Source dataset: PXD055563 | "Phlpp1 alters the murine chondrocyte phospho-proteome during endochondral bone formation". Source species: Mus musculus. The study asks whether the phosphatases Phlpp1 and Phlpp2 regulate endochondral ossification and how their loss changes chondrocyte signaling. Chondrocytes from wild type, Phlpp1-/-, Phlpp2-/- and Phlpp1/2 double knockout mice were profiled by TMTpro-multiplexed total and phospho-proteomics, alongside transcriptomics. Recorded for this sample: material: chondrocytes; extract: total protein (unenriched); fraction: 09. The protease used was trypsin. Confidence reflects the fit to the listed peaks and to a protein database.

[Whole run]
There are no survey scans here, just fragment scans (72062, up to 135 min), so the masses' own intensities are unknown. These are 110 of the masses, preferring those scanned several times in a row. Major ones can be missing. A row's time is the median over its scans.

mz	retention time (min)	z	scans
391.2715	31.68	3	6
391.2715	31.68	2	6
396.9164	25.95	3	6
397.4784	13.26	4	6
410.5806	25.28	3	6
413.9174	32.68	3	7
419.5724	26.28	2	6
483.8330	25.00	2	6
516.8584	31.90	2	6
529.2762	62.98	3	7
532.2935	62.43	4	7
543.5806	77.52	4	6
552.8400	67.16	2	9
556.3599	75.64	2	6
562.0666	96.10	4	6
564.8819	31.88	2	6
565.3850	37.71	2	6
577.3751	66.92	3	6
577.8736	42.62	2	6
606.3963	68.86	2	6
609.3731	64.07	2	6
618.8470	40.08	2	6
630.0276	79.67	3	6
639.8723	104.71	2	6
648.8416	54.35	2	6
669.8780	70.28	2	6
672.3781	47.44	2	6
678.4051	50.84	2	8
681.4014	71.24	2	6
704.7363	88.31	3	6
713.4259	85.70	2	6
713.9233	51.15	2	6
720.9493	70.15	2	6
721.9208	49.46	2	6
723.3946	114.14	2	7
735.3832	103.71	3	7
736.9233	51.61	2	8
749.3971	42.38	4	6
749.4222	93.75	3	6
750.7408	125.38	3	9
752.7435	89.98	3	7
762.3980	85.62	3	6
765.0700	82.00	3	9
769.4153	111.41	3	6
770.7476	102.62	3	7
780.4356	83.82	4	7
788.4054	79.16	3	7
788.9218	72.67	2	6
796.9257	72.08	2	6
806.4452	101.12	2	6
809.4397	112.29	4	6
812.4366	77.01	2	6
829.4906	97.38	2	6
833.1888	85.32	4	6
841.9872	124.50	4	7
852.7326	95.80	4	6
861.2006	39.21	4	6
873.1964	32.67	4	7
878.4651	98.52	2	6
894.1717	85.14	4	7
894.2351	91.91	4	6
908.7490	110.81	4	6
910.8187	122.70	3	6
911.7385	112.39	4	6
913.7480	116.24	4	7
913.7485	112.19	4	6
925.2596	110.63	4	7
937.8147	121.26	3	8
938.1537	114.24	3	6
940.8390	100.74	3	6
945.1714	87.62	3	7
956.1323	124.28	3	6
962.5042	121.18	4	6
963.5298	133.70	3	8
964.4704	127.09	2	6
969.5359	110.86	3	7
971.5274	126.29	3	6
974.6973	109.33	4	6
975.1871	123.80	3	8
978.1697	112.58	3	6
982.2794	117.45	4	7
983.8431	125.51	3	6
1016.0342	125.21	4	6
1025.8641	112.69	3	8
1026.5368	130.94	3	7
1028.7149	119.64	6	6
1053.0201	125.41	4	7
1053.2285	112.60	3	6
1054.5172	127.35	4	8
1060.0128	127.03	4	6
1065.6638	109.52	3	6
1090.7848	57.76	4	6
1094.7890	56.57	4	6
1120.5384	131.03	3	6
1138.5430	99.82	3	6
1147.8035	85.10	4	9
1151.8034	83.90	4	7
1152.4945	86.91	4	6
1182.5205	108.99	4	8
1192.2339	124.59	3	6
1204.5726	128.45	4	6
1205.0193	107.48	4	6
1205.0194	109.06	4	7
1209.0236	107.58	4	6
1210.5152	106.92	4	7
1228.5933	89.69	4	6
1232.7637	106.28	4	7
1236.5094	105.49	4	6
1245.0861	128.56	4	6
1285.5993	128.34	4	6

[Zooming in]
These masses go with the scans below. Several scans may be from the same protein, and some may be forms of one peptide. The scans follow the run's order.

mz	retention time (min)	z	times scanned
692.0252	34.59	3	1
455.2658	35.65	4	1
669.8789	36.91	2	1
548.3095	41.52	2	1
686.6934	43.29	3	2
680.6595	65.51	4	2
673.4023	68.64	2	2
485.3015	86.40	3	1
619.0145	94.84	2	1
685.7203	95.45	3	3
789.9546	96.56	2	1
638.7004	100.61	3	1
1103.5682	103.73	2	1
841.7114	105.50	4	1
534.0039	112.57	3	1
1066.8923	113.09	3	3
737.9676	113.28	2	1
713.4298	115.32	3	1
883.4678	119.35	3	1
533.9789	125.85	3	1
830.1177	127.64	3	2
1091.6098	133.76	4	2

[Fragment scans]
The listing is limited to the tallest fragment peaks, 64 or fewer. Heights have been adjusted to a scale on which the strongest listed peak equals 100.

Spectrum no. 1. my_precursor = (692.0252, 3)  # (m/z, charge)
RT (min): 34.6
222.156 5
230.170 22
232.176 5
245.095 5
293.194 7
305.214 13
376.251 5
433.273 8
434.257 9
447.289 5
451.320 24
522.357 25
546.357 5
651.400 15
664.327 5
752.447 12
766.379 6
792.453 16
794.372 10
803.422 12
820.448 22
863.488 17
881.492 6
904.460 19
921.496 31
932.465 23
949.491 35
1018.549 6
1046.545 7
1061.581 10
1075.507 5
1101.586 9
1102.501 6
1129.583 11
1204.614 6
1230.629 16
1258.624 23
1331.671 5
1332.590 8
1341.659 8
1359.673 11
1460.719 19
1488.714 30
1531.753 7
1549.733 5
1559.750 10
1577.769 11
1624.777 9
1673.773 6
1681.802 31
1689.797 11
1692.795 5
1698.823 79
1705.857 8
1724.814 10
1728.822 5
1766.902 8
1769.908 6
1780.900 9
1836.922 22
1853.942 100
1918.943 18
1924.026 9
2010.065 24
Ranking:
* (tmtpro)-ERTEEPM(ox)ETEAK(tmtpro): 0.99
Peaks accounted for:
whole tag: 305.214
b1: 434.257
y1: 451.320
y2: 522.357
y3: 651.400
y4: 752.447
a4: 792.453
b4-NH3: 803.422
b4: 820.448
y5: 881.492
a5: 921.496
b5-NH3: 932.465
b5: 949.491
a6: 1018.549
b6: 1046.545
y7-CH4SO: 1061.581
b7-CH4SO: 1129.583
b8-CH4SO: 1258.624
b9-CH4SO: 1359.673
b10-CH4SO: 1488.714
b11-CH4SO: 1559.750

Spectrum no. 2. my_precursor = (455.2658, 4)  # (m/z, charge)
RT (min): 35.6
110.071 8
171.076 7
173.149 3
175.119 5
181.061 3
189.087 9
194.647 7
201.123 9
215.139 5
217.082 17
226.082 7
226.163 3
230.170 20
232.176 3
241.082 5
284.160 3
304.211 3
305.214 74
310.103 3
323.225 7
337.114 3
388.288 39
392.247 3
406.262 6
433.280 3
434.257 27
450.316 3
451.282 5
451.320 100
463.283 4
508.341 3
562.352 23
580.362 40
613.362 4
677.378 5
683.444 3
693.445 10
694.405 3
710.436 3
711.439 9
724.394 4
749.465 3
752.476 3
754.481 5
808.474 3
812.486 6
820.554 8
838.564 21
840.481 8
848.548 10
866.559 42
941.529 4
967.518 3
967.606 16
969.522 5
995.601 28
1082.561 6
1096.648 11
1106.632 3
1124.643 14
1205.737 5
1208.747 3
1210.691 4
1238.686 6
Ranking:
* (tmtpro)-EK(tmtpro)EENEK(tmtpro): 0.99
Peaks accounted for:
y1^2+: 226.163
whole tag: 305.214
a1: 406.262
b1: 434.257
y1: 451.320
y2-H2O: 562.352
y2: 580.362
y3-NH3: 677.378
y3: 694.405
a2: 838.564
b2-H2O: 848.548
b2: 866.559
a3: 967.606
b3: 995.601
a4: 1096.648
b4-H2O: 1106.632
b4: 1124.643
a5: 1210.691
b5: 1238.686

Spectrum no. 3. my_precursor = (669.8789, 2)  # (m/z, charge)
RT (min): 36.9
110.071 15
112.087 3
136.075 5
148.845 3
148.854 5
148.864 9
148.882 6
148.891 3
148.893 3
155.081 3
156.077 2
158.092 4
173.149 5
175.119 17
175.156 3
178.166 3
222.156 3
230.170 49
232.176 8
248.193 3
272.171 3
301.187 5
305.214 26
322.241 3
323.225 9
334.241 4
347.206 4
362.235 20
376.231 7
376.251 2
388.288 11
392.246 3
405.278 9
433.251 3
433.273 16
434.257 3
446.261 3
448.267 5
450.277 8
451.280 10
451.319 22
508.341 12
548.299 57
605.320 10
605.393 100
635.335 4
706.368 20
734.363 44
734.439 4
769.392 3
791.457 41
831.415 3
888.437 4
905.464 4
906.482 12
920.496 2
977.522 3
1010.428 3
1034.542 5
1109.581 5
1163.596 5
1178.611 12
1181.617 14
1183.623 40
Ranking:
* (tmtpro)-GGEADPGK(tmtpro): 0.40
* (tmtpro)-GGAEDPGK(tmtpro): 0.30
* (tmtpro)-GGADEPGK(tmtpro): 0.05
Two adjacent residues could be the other way round.
Fragments explained for the first candidate:
internal PG: 155.081
whole tag: 305.214
a1: 334.241
b1: 362.235
y1: 451.319
y2: 508.341
b3: 548.299
y3: 605.393
a5: 706.368
b5: 734.363
y5: 791.457
b6: 831.415
b7: 888.437
y6: 920.496
y7: 977.522

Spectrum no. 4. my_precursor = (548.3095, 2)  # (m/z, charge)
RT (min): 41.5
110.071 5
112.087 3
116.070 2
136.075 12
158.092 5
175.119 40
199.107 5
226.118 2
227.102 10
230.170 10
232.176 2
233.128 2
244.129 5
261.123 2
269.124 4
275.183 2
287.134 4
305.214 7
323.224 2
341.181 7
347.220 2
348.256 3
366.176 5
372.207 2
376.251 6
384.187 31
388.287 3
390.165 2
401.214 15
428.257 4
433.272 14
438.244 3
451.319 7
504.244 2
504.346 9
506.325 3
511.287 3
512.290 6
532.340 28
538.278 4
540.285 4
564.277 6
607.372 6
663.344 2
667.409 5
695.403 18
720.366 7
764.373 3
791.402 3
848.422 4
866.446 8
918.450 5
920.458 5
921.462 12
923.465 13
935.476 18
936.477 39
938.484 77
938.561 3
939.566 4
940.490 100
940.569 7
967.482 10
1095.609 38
Ranking:
* (tmtpro)-AGVYPER: 0.99
Peaks accounted for:
imm R-NH3: 112.087
imm Y: 136.075
y1-NH3: 158.092
y1: 175.119
y2-NH3: 287.134
whole tag: 305.214
a1: 348.256
b1: 376.251
y3-NH3: 384.187
internal YPE: 390.165
y3: 401.214
b2: 433.272
a3: 504.346
b3: 532.340
y4: 564.277
y5: 663.344
a4: 667.409
b4: 695.403
y6: 720.366
prec: 1095.609

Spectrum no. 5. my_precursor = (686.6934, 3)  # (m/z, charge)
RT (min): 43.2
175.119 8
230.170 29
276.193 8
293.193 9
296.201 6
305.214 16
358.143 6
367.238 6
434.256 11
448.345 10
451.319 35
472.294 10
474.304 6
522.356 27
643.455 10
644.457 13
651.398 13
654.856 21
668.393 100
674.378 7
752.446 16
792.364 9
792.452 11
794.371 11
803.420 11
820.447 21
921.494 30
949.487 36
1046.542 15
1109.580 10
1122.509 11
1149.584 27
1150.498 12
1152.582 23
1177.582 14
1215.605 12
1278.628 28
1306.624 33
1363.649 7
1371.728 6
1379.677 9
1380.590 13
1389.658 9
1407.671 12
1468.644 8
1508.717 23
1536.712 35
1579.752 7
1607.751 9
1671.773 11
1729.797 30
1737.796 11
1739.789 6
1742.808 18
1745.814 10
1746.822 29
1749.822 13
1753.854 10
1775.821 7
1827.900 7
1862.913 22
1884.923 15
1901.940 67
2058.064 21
Against scan 1, the neutral mass is about 16.00 Da lighter. Shared peaks include that scan's b1, b4, b5, b6, y1, y2, y3 and y4.
Ranking:
* (tmtpro)-ERTEEPMETEAK(tmtpro): 0.99
Peaks accounted for:
whole tag: 305.214
internal EPM: 358.143
b1: 434.256
y1: 451.319
y2: 522.356
y3: 651.398
b3-NH3: 674.378
y4: 752.446
a4: 792.452
b4-NH3: 803.420
b4: 820.447
a5: 921.494
b5: 949.487
b6: 1046.542
y7: 1109.580
a7: 1149.584
b7: 1177.582
a8: 1278.628
b8: 1306.624
a9: 1379.677
b9-H2O: 1389.658
b9: 1407.671
a10: 1508.717
b10: 1536.712
a11: 1579.752
b11: 1607.751
prec: 2058.064

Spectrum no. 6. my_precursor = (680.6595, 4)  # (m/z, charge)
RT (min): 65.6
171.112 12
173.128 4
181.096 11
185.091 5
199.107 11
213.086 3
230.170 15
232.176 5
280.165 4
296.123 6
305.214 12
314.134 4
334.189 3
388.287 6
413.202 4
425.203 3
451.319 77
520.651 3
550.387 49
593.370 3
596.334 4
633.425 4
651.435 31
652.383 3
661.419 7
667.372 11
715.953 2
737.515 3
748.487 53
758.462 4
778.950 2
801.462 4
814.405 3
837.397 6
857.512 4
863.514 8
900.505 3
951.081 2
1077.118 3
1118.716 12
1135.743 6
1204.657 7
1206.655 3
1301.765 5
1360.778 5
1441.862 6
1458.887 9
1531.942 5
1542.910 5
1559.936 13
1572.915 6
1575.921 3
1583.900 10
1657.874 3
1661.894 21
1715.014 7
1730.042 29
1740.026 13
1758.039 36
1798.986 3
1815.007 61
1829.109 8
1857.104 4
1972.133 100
Ranking:
* (tmtpro)-K(tmtpro)LERPPETPTVDPTVK(tmtpro): 0.99
Peaks accounted for:
internal TP-CO: 171.112
internal TP-H2O: 181.096
internal DP-CO: 185.091
internal TP: 199.107
internal DP: 213.086
internal DPT-H2O: 296.123
whole tag: 305.214
internal DPT: 314.134
internal PTVD: 413.202
internal PPET: 425.203
y1: 451.319
b8^3+: 520.651
y2: 550.387
y3-H2O: 633.425
y3: 651.435
b1: 737.515
y4: 748.487
y5: 863.514
b4-NH3: 1118.716
b4: 1135.743
b7-NH3: 1441.862
b7: 1458.887
a8: 1531.942
b8-NH3: 1542.910
b8: 1559.936
a10: 1730.042
b10-H2O: 1740.026
b10: 1758.039
a11: 1829.109
b11: 1857.104
b12: 1972.133

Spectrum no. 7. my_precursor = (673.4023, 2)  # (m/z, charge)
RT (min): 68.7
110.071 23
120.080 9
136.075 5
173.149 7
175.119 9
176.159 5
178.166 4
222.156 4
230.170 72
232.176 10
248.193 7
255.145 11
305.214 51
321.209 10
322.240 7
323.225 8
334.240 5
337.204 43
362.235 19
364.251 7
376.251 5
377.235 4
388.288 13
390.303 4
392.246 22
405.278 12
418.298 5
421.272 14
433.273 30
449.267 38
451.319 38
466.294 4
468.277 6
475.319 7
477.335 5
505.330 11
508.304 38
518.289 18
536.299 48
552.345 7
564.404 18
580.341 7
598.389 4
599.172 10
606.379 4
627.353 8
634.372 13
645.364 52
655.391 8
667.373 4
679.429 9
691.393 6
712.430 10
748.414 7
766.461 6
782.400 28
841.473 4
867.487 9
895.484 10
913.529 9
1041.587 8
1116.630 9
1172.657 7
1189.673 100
Ranking:
* (tmtpro)-SLEGGFK(tmtpro): 0.99
Peaks accounted for:
imm F: 120.080
whole tag: 305.214
a1: 364.251
b1: 392.246
y1: 451.319
a2: 477.335
b2: 505.330
y2: 598.389
a3: 606.379
b3: 634.372
b4: 691.393
y4: 712.430
b5: 748.414
y5: 841.473
a6: 867.487
b6: 895.484

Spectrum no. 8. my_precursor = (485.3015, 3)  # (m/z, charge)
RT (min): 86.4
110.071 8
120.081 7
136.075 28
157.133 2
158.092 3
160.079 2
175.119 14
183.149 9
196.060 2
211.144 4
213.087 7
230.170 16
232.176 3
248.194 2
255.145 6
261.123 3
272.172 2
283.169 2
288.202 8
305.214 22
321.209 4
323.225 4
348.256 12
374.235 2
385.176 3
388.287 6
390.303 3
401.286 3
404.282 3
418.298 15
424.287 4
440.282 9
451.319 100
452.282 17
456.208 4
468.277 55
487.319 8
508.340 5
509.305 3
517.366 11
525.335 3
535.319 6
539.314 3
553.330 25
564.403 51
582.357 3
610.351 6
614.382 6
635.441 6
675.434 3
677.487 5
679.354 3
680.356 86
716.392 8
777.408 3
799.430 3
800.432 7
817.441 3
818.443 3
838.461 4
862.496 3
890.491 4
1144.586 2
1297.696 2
Ranking:
* (tmtpro)-YPDPLIK(tmtpro): 0.98
Peaks accounted for:
imm Y: 136.075
internal PL-CO: 183.149
internal PL: 211.144
internal PD: 213.087
whole tag: 305.214
a1: 440.282
y1: 451.319
b1: 468.277
y2: 564.403
y3: 677.487
b3: 680.356
b4: 777.408
a5: 862.496
b5: 890.491

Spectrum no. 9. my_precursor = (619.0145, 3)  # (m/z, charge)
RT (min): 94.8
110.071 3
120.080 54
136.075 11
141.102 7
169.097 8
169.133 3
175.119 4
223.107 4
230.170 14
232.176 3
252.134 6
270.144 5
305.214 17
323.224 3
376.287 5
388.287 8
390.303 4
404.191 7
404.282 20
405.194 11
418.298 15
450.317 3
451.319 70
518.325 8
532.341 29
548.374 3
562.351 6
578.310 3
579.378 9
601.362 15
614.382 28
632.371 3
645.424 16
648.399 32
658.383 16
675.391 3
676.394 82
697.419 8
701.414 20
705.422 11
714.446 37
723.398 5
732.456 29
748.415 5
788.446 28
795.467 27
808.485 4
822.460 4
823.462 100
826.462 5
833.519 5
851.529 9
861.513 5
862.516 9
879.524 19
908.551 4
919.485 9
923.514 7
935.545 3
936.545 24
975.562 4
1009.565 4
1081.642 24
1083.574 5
Ranking:
* (tmtpro)-VNTGFLMSSYK(tmtpro): 0.99
Peaks accounted for:
imm F: 120.080
imm Y: 136.075
whole tag: 305.214
a1: 376.287
b1: 404.282
y1: 451.319
b2: 518.325
b3-H2O: 601.362
y2: 614.382
a4: 648.399
b4-H2O: 658.383
b4: 676.394
y3: 701.414
y4: 788.446
a5: 795.467
b5: 823.462
a6: 908.551
y5: 919.485
b6: 936.545

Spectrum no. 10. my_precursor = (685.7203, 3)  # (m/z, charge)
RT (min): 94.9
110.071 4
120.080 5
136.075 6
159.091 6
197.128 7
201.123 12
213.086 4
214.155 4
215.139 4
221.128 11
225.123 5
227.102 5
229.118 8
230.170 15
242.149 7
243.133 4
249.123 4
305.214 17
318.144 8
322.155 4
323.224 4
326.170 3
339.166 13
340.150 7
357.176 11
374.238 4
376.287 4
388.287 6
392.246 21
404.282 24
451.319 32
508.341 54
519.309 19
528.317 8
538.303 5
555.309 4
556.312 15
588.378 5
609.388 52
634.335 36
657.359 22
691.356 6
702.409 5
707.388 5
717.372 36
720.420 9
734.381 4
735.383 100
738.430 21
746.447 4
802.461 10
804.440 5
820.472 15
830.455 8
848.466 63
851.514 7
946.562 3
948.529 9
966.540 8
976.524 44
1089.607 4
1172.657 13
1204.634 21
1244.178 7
Ranking:
* (tmtpro)-VN(deam)DTIQIDLETGK(tmtpro): 0.99
Peaks accounted for:
internal TI-H2O: 197.128
internal ID-CO: 201.123
internal IQ-CO: 214.155
internal TI: 215.139
internal LE-H2O: 225.123
internal ID: 229.118
internal IQ: 242.149
internal LE: 243.133
whole tag: 305.214
internal QID: 357.176
a1: 376.287
b1: 404.282
y1: 451.319
y2: 508.341
b2: 519.309
y3: 609.388
b3: 634.335
y10-H2O^2+: 702.409
a4: 707.388
b4-H2O: 717.372
y4-H2O: 720.420
b4: 735.383
y4: 738.430
a5: 820.472
b5-H2O: 830.455
b5: 848.466
y5: 851.514
y6-H2O: 948.529
y6: 966.540
b6: 976.524
b7: 1089.607
b8: 1204.634

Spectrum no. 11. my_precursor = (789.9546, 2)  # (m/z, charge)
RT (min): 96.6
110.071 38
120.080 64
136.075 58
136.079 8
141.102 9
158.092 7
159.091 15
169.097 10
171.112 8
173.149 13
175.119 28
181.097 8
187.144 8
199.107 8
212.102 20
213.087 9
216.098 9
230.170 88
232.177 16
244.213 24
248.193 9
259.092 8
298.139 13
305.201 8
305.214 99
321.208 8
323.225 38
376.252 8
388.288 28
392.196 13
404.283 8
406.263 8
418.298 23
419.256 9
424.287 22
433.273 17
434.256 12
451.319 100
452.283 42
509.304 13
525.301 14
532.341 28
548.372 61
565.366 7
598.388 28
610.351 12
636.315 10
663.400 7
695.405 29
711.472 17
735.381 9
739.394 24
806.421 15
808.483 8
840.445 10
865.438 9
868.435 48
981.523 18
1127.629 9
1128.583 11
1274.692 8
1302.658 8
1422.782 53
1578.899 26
Ranking:
* (tmtpro)-FGTEELFK(tmtpro): 0.99
Peaks accounted for:
imm F: 120.080
whole tag: 305.214
a1: 424.287
y1: 451.319
b1: 452.283
b2: 509.304
y2: 598.388
b3: 610.351
y3: 711.472
b4: 739.394
a5: 840.445
b5: 868.435
b6: 981.523
y7: 1127.629
b7: 1128.583
prec: 1578.899
Likely also present: (tmtpro)-ESDVAFIPTSGLSGENLTAR/3 at m/z 790.08, with y1 175.119, b3 636.315, b4 735.381, b5 806.421, y13 1302.658

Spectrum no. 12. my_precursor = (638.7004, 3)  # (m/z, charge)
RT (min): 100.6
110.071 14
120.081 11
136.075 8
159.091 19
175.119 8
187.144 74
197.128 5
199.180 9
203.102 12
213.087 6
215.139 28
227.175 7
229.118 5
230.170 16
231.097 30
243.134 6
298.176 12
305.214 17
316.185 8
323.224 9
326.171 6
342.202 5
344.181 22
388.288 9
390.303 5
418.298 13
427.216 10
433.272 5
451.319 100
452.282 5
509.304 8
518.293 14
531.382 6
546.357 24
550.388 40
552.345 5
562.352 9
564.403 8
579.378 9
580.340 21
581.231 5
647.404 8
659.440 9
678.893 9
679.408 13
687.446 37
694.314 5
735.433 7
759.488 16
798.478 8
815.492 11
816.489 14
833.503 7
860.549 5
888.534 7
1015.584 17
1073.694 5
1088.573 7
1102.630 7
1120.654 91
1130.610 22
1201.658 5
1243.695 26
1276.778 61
Ranking:
* TLTELILDAQEHVK(tmtpro): 0.99
Peaks accounted for:
imm H: 110.071
a2: 187.144
b2-H2O: 197.128
internal LI-CO: 199.180
internal TE-CO: 203.102
internal TE-H2O: 213.087
b2: 215.139
internal LI: 227.175
internal LD: 229.118
internal TE: 231.097
internal EL: 243.134
b3-H2O: 298.176
whole tag: 305.214
b3: 316.185
internal LTE-H2O: 326.171
internal ILD: 342.202
internal LTE: 344.181
b4-H2O: 427.216
y1: 451.319
y2: 550.388
y9^2+: 678.893
y3: 687.446
y10^2+: 735.433
y4-H2O: 798.478
y4: 816.489
y6: 1015.584
y7: 1130.610
y8: 1243.695

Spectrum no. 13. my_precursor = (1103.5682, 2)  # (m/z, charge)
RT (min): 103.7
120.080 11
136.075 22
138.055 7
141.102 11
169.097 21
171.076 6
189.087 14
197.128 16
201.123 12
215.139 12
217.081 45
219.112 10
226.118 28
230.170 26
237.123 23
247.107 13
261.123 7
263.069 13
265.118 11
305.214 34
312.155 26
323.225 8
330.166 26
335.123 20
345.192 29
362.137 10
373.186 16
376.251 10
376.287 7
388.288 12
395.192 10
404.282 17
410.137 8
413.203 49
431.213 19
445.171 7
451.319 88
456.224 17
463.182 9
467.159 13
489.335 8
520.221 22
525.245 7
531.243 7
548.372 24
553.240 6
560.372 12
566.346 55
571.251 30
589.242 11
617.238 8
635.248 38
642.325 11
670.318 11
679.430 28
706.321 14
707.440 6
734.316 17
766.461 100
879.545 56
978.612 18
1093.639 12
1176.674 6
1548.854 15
Ranking:
* TDITYPAGFM(ox)DVISIDK(tmtpro): 0.85
* TDITYP(ox)AGFMDVISIDK(tmtpro): 0.10
Same sequence; the site is what is uncertain.
Fragments explained for the first candidate:
imm F: 120.080
imm Y: 136.075
internal PA-CO: 141.102
internal PA: 169.097
a2: 189.087
internal IT-H2O: 197.128
internal IS: 201.123
internal IT: 215.139
b2: 217.081
internal PAG: 226.118
internal TY-CO: 237.123
internal TY-H2O: 247.107
internal YP: 261.123
internal M(ox)D: 263.069
internal TY: 265.118
whole tag: 305.214
b3-H2O: 312.155
b3: 330.166
internal M(ox)DV: 362.137
internal PAGF: 373.186
internal FM(ox)D: 410.137
b4-H2O: 413.203
b4: 431.213
y1: 451.319
internal GFM(ox)D: 467.159
internal PAGFM(ox): 520.221
y2: 566.346
internal PAGFM(ox)D: 635.248
y3: 679.430
y4: 766.461
y5: 879.545
y6: 978.612
y7: 1093.639
y8-CH4SO: 1176.674
y12-CH4SO: 1548.854

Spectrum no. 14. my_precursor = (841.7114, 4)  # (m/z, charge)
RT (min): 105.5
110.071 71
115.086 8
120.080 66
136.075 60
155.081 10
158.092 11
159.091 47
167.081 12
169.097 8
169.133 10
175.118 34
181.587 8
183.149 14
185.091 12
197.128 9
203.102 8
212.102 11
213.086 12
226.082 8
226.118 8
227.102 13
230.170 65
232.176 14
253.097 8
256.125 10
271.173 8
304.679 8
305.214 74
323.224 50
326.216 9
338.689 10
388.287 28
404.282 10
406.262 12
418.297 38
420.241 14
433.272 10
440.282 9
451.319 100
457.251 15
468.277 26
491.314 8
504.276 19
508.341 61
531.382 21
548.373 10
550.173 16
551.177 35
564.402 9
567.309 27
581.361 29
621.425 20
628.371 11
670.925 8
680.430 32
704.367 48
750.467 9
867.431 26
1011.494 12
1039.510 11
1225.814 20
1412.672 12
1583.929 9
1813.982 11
Ranking:
* (tmtpro)-YLVIK(tmtpro)DNEDDNQTGLWTELGK(tmtpro): 0.99
Peaks accounted for:
imm Y: 136.075
imm W: 159.091
whole tag: 305.214
a1: 440.282
y1: 451.319
b1: 468.277
y2-NH3: 491.314
y2: 508.341
b2: 581.361
y3: 621.425
b6^2+: 670.925
b3: 680.430
y4: 750.467
b5: 1225.814
b8: 1583.929
b10: 1813.982

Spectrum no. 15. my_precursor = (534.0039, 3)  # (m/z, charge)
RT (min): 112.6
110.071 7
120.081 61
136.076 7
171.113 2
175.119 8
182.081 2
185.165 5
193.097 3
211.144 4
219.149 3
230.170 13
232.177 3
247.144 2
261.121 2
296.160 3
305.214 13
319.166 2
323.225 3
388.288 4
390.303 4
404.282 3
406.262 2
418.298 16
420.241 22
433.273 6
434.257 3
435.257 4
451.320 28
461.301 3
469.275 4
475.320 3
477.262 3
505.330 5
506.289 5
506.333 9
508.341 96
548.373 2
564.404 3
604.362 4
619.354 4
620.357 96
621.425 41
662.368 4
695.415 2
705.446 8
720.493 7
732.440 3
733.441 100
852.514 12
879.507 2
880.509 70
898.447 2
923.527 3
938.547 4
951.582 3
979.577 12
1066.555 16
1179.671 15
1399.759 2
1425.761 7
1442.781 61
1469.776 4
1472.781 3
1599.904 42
Ranking:
* (tmtpro)-LSN(deam)IFVIGK(tmtpro): 0.99
Peaks accounted for:
imm F: 120.081
internal IG: 171.113
internal FV-CO: 219.149
internal FV: 247.144
whole tag: 305.214
a1: 390.303
b1: 418.298
y1: 451.320
b2: 505.330
y2: 508.341
b3: 620.357
y3: 621.425
a4: 705.446
y4: 720.493
b4: 733.441
a5: 852.514
b5: 880.509
a6: 951.582
b6: 979.577

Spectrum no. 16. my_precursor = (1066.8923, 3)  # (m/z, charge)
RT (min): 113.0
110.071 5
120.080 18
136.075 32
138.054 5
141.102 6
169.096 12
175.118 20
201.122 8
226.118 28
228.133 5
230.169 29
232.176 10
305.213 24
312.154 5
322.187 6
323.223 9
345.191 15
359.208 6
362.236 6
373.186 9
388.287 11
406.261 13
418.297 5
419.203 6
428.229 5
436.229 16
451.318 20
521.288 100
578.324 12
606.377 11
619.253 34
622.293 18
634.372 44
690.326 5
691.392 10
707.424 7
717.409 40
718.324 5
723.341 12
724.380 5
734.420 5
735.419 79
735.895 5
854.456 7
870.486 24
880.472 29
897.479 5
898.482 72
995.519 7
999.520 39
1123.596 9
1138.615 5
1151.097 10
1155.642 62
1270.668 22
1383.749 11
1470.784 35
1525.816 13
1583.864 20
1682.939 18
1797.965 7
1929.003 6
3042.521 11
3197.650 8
Ranking:
* (tmtpro)-TDITYPAGFMDVISIDK(tmtpro)TGENFR: 0.99
Peaks accounted for:
imm F: 120.080
imm Y: 136.075
internal PA-CO: 141.102
internal PA: 169.096
y1: 175.118
internal IS: 201.122
internal PAG: 226.118
whole tag: 305.213
y2: 322.187
internal PAGF: 373.186
b1: 406.261
y3-NH3: 419.203
y3: 436.229
b2: 521.288
y7^2+: 578.324
a3: 606.377
internal PAGFMD: 619.253
y5: 622.293
b3: 634.372
a4: 707.424
b4-H2O: 717.409
y6: 723.341
b4: 735.419
y10^2+: 735.895
a5: 870.486
b5-H2O: 880.472
b5: 898.482
b8: 1123.596
y7-NH3: 1138.615
y18^2+: 1151.097
y7: 1155.642
b9: 1270.668
y9: 1383.749
y10: 1470.784
y11: 1583.864
y12: 1682.939
y13: 1797.965
b15: 1929.003

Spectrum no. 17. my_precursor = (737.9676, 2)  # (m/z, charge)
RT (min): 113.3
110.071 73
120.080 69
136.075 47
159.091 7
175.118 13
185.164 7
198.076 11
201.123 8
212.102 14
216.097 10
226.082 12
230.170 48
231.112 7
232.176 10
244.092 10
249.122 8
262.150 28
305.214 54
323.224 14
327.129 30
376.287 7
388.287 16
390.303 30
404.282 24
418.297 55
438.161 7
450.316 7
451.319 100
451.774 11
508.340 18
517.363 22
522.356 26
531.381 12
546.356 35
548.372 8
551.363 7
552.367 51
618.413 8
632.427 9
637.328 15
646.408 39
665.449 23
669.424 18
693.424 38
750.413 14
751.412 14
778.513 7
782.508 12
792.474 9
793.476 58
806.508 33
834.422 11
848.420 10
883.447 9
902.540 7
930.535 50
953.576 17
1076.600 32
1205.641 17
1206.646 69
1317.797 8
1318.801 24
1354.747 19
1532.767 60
Ranking:
* (tmtpro)-LQFLFAK(tmtpro): 0.99
Peaks accounted for:
imm F: 120.080
whole tag: 305.214
a1: 390.303
b1: 418.297
y1: 451.319
y2: 522.356
b2: 546.356
y3: 669.424
b3: 693.424
a4: 778.513
y4: 782.508
b4: 806.508
b5: 953.576

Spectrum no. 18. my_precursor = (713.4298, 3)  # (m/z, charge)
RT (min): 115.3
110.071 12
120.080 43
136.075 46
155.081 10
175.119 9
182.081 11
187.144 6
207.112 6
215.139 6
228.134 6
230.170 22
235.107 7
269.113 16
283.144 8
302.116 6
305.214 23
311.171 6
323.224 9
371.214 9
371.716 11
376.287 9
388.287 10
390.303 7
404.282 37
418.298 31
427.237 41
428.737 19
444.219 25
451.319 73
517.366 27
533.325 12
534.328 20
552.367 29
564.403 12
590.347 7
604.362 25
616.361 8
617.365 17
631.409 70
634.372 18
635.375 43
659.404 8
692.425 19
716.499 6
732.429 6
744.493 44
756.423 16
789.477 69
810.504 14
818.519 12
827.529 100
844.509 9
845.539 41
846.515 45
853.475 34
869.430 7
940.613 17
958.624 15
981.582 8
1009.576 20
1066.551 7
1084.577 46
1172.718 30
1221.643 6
Ranking:
* (tmtpro)-VLNLTLVDLPGM(ox)TK(tmtpro): 0.90
* (tmtpro)-VLNLTLVDLP(ox)GMTK(tmtpro): 0.05
Same sequence; the site is what is uncertain.
Fragments explained for the first candidate:
internal PG: 155.081
internal LT-CO: 187.144
internal LT: 215.139
internal LN: 228.134
internal PGM(ox): 302.116
whole tag: 305.214
a1: 376.287
b1: 404.282
y5^2+: 427.237
y1: 451.319
b2: 517.366
y2: 552.367
b3: 631.409
y4-CH4SO: 692.425
a4: 716.499
b4: 744.493
y4: 756.423
y5-CH4SO: 789.477
b5-H2O: 827.529
b5: 845.539
y5: 853.475
b6-H2O: 940.613
b6: 958.624
b8: 1172.718

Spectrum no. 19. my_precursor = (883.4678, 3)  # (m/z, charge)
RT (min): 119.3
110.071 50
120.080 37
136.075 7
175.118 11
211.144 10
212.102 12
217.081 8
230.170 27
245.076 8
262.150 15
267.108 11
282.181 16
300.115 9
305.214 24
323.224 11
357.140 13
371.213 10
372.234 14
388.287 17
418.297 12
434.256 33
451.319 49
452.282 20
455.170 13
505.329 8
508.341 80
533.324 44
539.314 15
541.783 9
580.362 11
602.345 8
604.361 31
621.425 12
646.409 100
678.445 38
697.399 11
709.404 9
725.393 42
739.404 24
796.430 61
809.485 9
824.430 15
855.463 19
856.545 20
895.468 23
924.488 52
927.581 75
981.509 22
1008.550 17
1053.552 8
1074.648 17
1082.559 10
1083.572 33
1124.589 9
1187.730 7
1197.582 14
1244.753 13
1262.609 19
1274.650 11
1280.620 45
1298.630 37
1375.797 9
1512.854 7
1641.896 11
Ranking:
* (tmtpro)-FSWAQGTDTILADEMGLGK(tmtpro): 0.99
Peaks accounted for:
imm F: 120.080
whole tag: 305.214
y1: 451.319
b1: 452.282
y2: 508.341
b2: 539.314
y3: 621.425
y4: 678.445
a3: 697.399
b3: 725.393
b4: 796.430
y5: 809.485
b5: 924.488
b6: 981.509
y7: 1053.552
b7: 1082.559
y8: 1124.589
b8: 1197.582
b9-H2O: 1280.620
b9: 1298.630

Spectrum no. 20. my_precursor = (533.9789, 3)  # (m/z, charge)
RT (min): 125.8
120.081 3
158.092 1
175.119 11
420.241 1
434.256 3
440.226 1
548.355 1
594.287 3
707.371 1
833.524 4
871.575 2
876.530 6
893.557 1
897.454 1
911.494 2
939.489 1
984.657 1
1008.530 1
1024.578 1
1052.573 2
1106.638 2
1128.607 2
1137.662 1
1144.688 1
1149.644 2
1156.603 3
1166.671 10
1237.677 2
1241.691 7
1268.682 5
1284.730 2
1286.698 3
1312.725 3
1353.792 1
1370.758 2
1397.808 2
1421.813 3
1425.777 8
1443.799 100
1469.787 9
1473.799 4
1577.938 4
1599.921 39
Ranking: no peptide assigned

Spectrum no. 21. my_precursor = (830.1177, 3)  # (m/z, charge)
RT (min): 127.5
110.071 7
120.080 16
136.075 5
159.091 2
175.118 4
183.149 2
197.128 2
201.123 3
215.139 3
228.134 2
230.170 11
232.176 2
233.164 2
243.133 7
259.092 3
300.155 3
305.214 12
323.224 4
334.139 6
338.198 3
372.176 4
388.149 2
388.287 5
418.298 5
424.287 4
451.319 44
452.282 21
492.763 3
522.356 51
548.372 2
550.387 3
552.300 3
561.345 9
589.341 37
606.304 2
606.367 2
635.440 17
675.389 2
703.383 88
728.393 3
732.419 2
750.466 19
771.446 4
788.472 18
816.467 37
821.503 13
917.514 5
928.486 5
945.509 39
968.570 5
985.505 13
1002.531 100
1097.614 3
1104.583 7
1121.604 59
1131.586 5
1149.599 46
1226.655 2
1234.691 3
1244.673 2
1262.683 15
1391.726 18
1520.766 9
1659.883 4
Ranking:
* (tmtpro)-FHNLEGFLEEFADIAK(tmtpro): 0.99
Peaks accounted for:
imm H: 110.071
imm F: 120.080
internal LE-CO: 215.139
internal NL: 228.134
internal LE: 243.133
internal EE: 259.092
internal LEG: 300.155
whole tag: 305.214
internal EGF: 334.139
internal LEE: 372.176
a1: 424.287
y1: 451.319
b1: 452.282
b6-H2O^2+: 492.763
y2: 522.356
a2: 561.345
b2: 589.341
y3: 635.440
a3: 675.389
b3: 703.383
y4: 750.466
a4: 788.472
b4: 816.467
y5: 821.503
a5: 917.514
b5-NH3: 928.486
b5: 945.509
y6: 968.570
b6-NH3: 985.505
b6: 1002.531
y7: 1097.614
a7: 1121.604
b7-H2O: 1131.586
b7: 1149.599
y8: 1226.655
a8: 1234.691
b8-H2O: 1244.673
b8: 1262.683
b9: 1391.726
b10: 1520.766

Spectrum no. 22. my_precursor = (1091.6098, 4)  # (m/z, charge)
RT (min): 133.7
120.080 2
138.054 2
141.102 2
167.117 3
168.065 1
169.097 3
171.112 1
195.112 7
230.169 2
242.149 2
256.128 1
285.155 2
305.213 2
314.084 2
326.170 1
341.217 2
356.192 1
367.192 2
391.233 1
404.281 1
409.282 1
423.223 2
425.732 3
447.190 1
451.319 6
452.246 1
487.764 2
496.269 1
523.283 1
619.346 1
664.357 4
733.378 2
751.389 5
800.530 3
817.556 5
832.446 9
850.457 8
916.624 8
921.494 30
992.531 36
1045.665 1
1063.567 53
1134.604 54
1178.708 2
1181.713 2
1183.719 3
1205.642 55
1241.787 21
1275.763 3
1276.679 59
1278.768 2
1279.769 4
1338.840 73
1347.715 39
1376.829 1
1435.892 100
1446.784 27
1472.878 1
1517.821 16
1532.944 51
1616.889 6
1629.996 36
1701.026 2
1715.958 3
Ranking:
* (tmtpro)-GSSGASVAAAAAAAVAVVESMVTATEVAPPPPPVEVPIRK(tmtpro): 0.99
Peaks accounted for:
internal AP-CO: 141.102
internal PP-CO: 167.117
internal AP: 169.097
internal VA: 171.112
internal PP: 195.112
internal VAA: 242.149
internal AAAA: 285.155
whole tag: 305.213
internal PVE: 326.170
internal AVAV: 341.217
internal PPPV: 391.233
y4^2+: 409.282
internal PPVE: 423.223
internal VESM: 447.190
y1: 451.319
internal PPPVEV: 619.346
b5: 664.357
b6-H2O: 733.378
b6: 751.389
y4-NH3: 800.530
y4: 817.556
b7-H2O: 832.446
b7: 850.457
y5: 916.624
b8: 921.494
b9: 992.531
y6: 1045.665
b10: 1063.567
b11: 1134.604
b12: 1205.642
y8: 1241.787
b13: 1276.679
y9: 1338.840
b14: 1347.715
y10: 1435.892
b15: 1446.784
b16: 1517.821
y11: 1532.944
b17: 1616.889
y12: 1629.996
y13: 1701.026
b18: 1715.958

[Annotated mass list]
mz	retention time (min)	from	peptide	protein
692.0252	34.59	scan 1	(tmtpro)-ERTEEPM(ox)ETEAK(tmtpro)	Chd4
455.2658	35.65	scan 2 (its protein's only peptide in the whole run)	(tmtpro)-EK(tmtpro)EENEK(tmtpro)	Psma7 (rests on one peptide)
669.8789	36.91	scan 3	(tmtpro)-GGEADPGK(tmtpro) (only a guess)	-
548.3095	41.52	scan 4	(tmtpro)-AGVYPER	Dnm1
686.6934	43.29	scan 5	(tmtpro)-ERTEEPMETEAK(tmtpro)	Chd4
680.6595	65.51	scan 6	(tmtpro)-K(tmtpro)LERPPETPTVDPTVK(tmtpro)	Chd4
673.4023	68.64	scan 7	(tmtpro)-SLEGGFK(tmtpro)	Pogz
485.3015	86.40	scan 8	(tmtpro)-YPDPLIK(tmtpro)	Rps4x
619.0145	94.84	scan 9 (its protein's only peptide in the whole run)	(tmtpro)-VNTGFLMSSYK(tmtpro)	Arpin (rests on one peptide)
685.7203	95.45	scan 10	(tmtpro)-VN(deam)DTIQIDLETGK(tmtpro)	Rps4x
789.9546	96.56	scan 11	(tmtpro)-FGTEELFK(tmtpro)	Chd4 (or a close relative)
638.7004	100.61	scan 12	TLTELILDAQEHVK(tmtpro)	Ubtf
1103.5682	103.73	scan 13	TDITYPAGFM(ox)DVISIDK(tmtpro) (site uncertain)	Rps4x
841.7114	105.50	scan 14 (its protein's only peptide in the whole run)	(tmtpro)-YLVIK(tmtpro)DNEDDNQTGLWTELGK(tmtpro)	Glmn (rests on one peptide)
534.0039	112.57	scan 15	(tmtpro)-LSN(deam)IFVIGK(tmtpro)	Rps4x
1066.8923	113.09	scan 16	(tmtpro)-TDITYPAGFMDVISIDK(tmtpro)TGENFR	Rps4x
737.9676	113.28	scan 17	(tmtpro)-LQFLFAK(tmtpro)	Pogz
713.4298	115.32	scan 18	(tmtpro)-VLNLTLVDLPGM(ox)TK(tmtpro) (site uncertain)	Dnm1
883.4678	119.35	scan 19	(tmtpro)-FSWAQGTDTILADEMGLGK(tmtpro)	Chd4 (or a close relative)
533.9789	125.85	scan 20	no label	-
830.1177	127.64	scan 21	(tmtpro)-FHNLEGFLEEFADIAK(tmtpro)	Chd4
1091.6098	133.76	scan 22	(tmtpro)-GSSGASVAAAAAAAVAVVESMVTATEVAPPPPPVEVPIRK(tmtpro)	Chd4

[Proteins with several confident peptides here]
- Scans 1, 5, 6, 11, 19, 21 and 22: 6 peptides of Chromodomain-helicase-DNA-binding protein 4 (Chd4, Q6PDQ2). These scans cover residues 213-252, 689-704, 732-750, 917-932, 1214-1221 and 1628-1639 of its 1915 residues. 2 of the peptides could also come from a close relative.
- Scans 4 and 18: 2 peptides of Dynamin-1 (Dnm1, P39053). These scans cover residues 129-142 and 623-629 of its 867 residues.
- Scans 7 and 17: 2 peptides of Pogo transposable element with ZNF domain (Pogz, Q8BZH4). These scans cover residues 651-657 and 1056-1062 of its 1409 residues.
- Scans 8, 10, 13, 15 and 16: 5 peptides of Small ribosomal subunit protein eS4 (Rps4x, P62702). These scans cover residues 78-100, 149-168 and 222-230 of its 263 residues.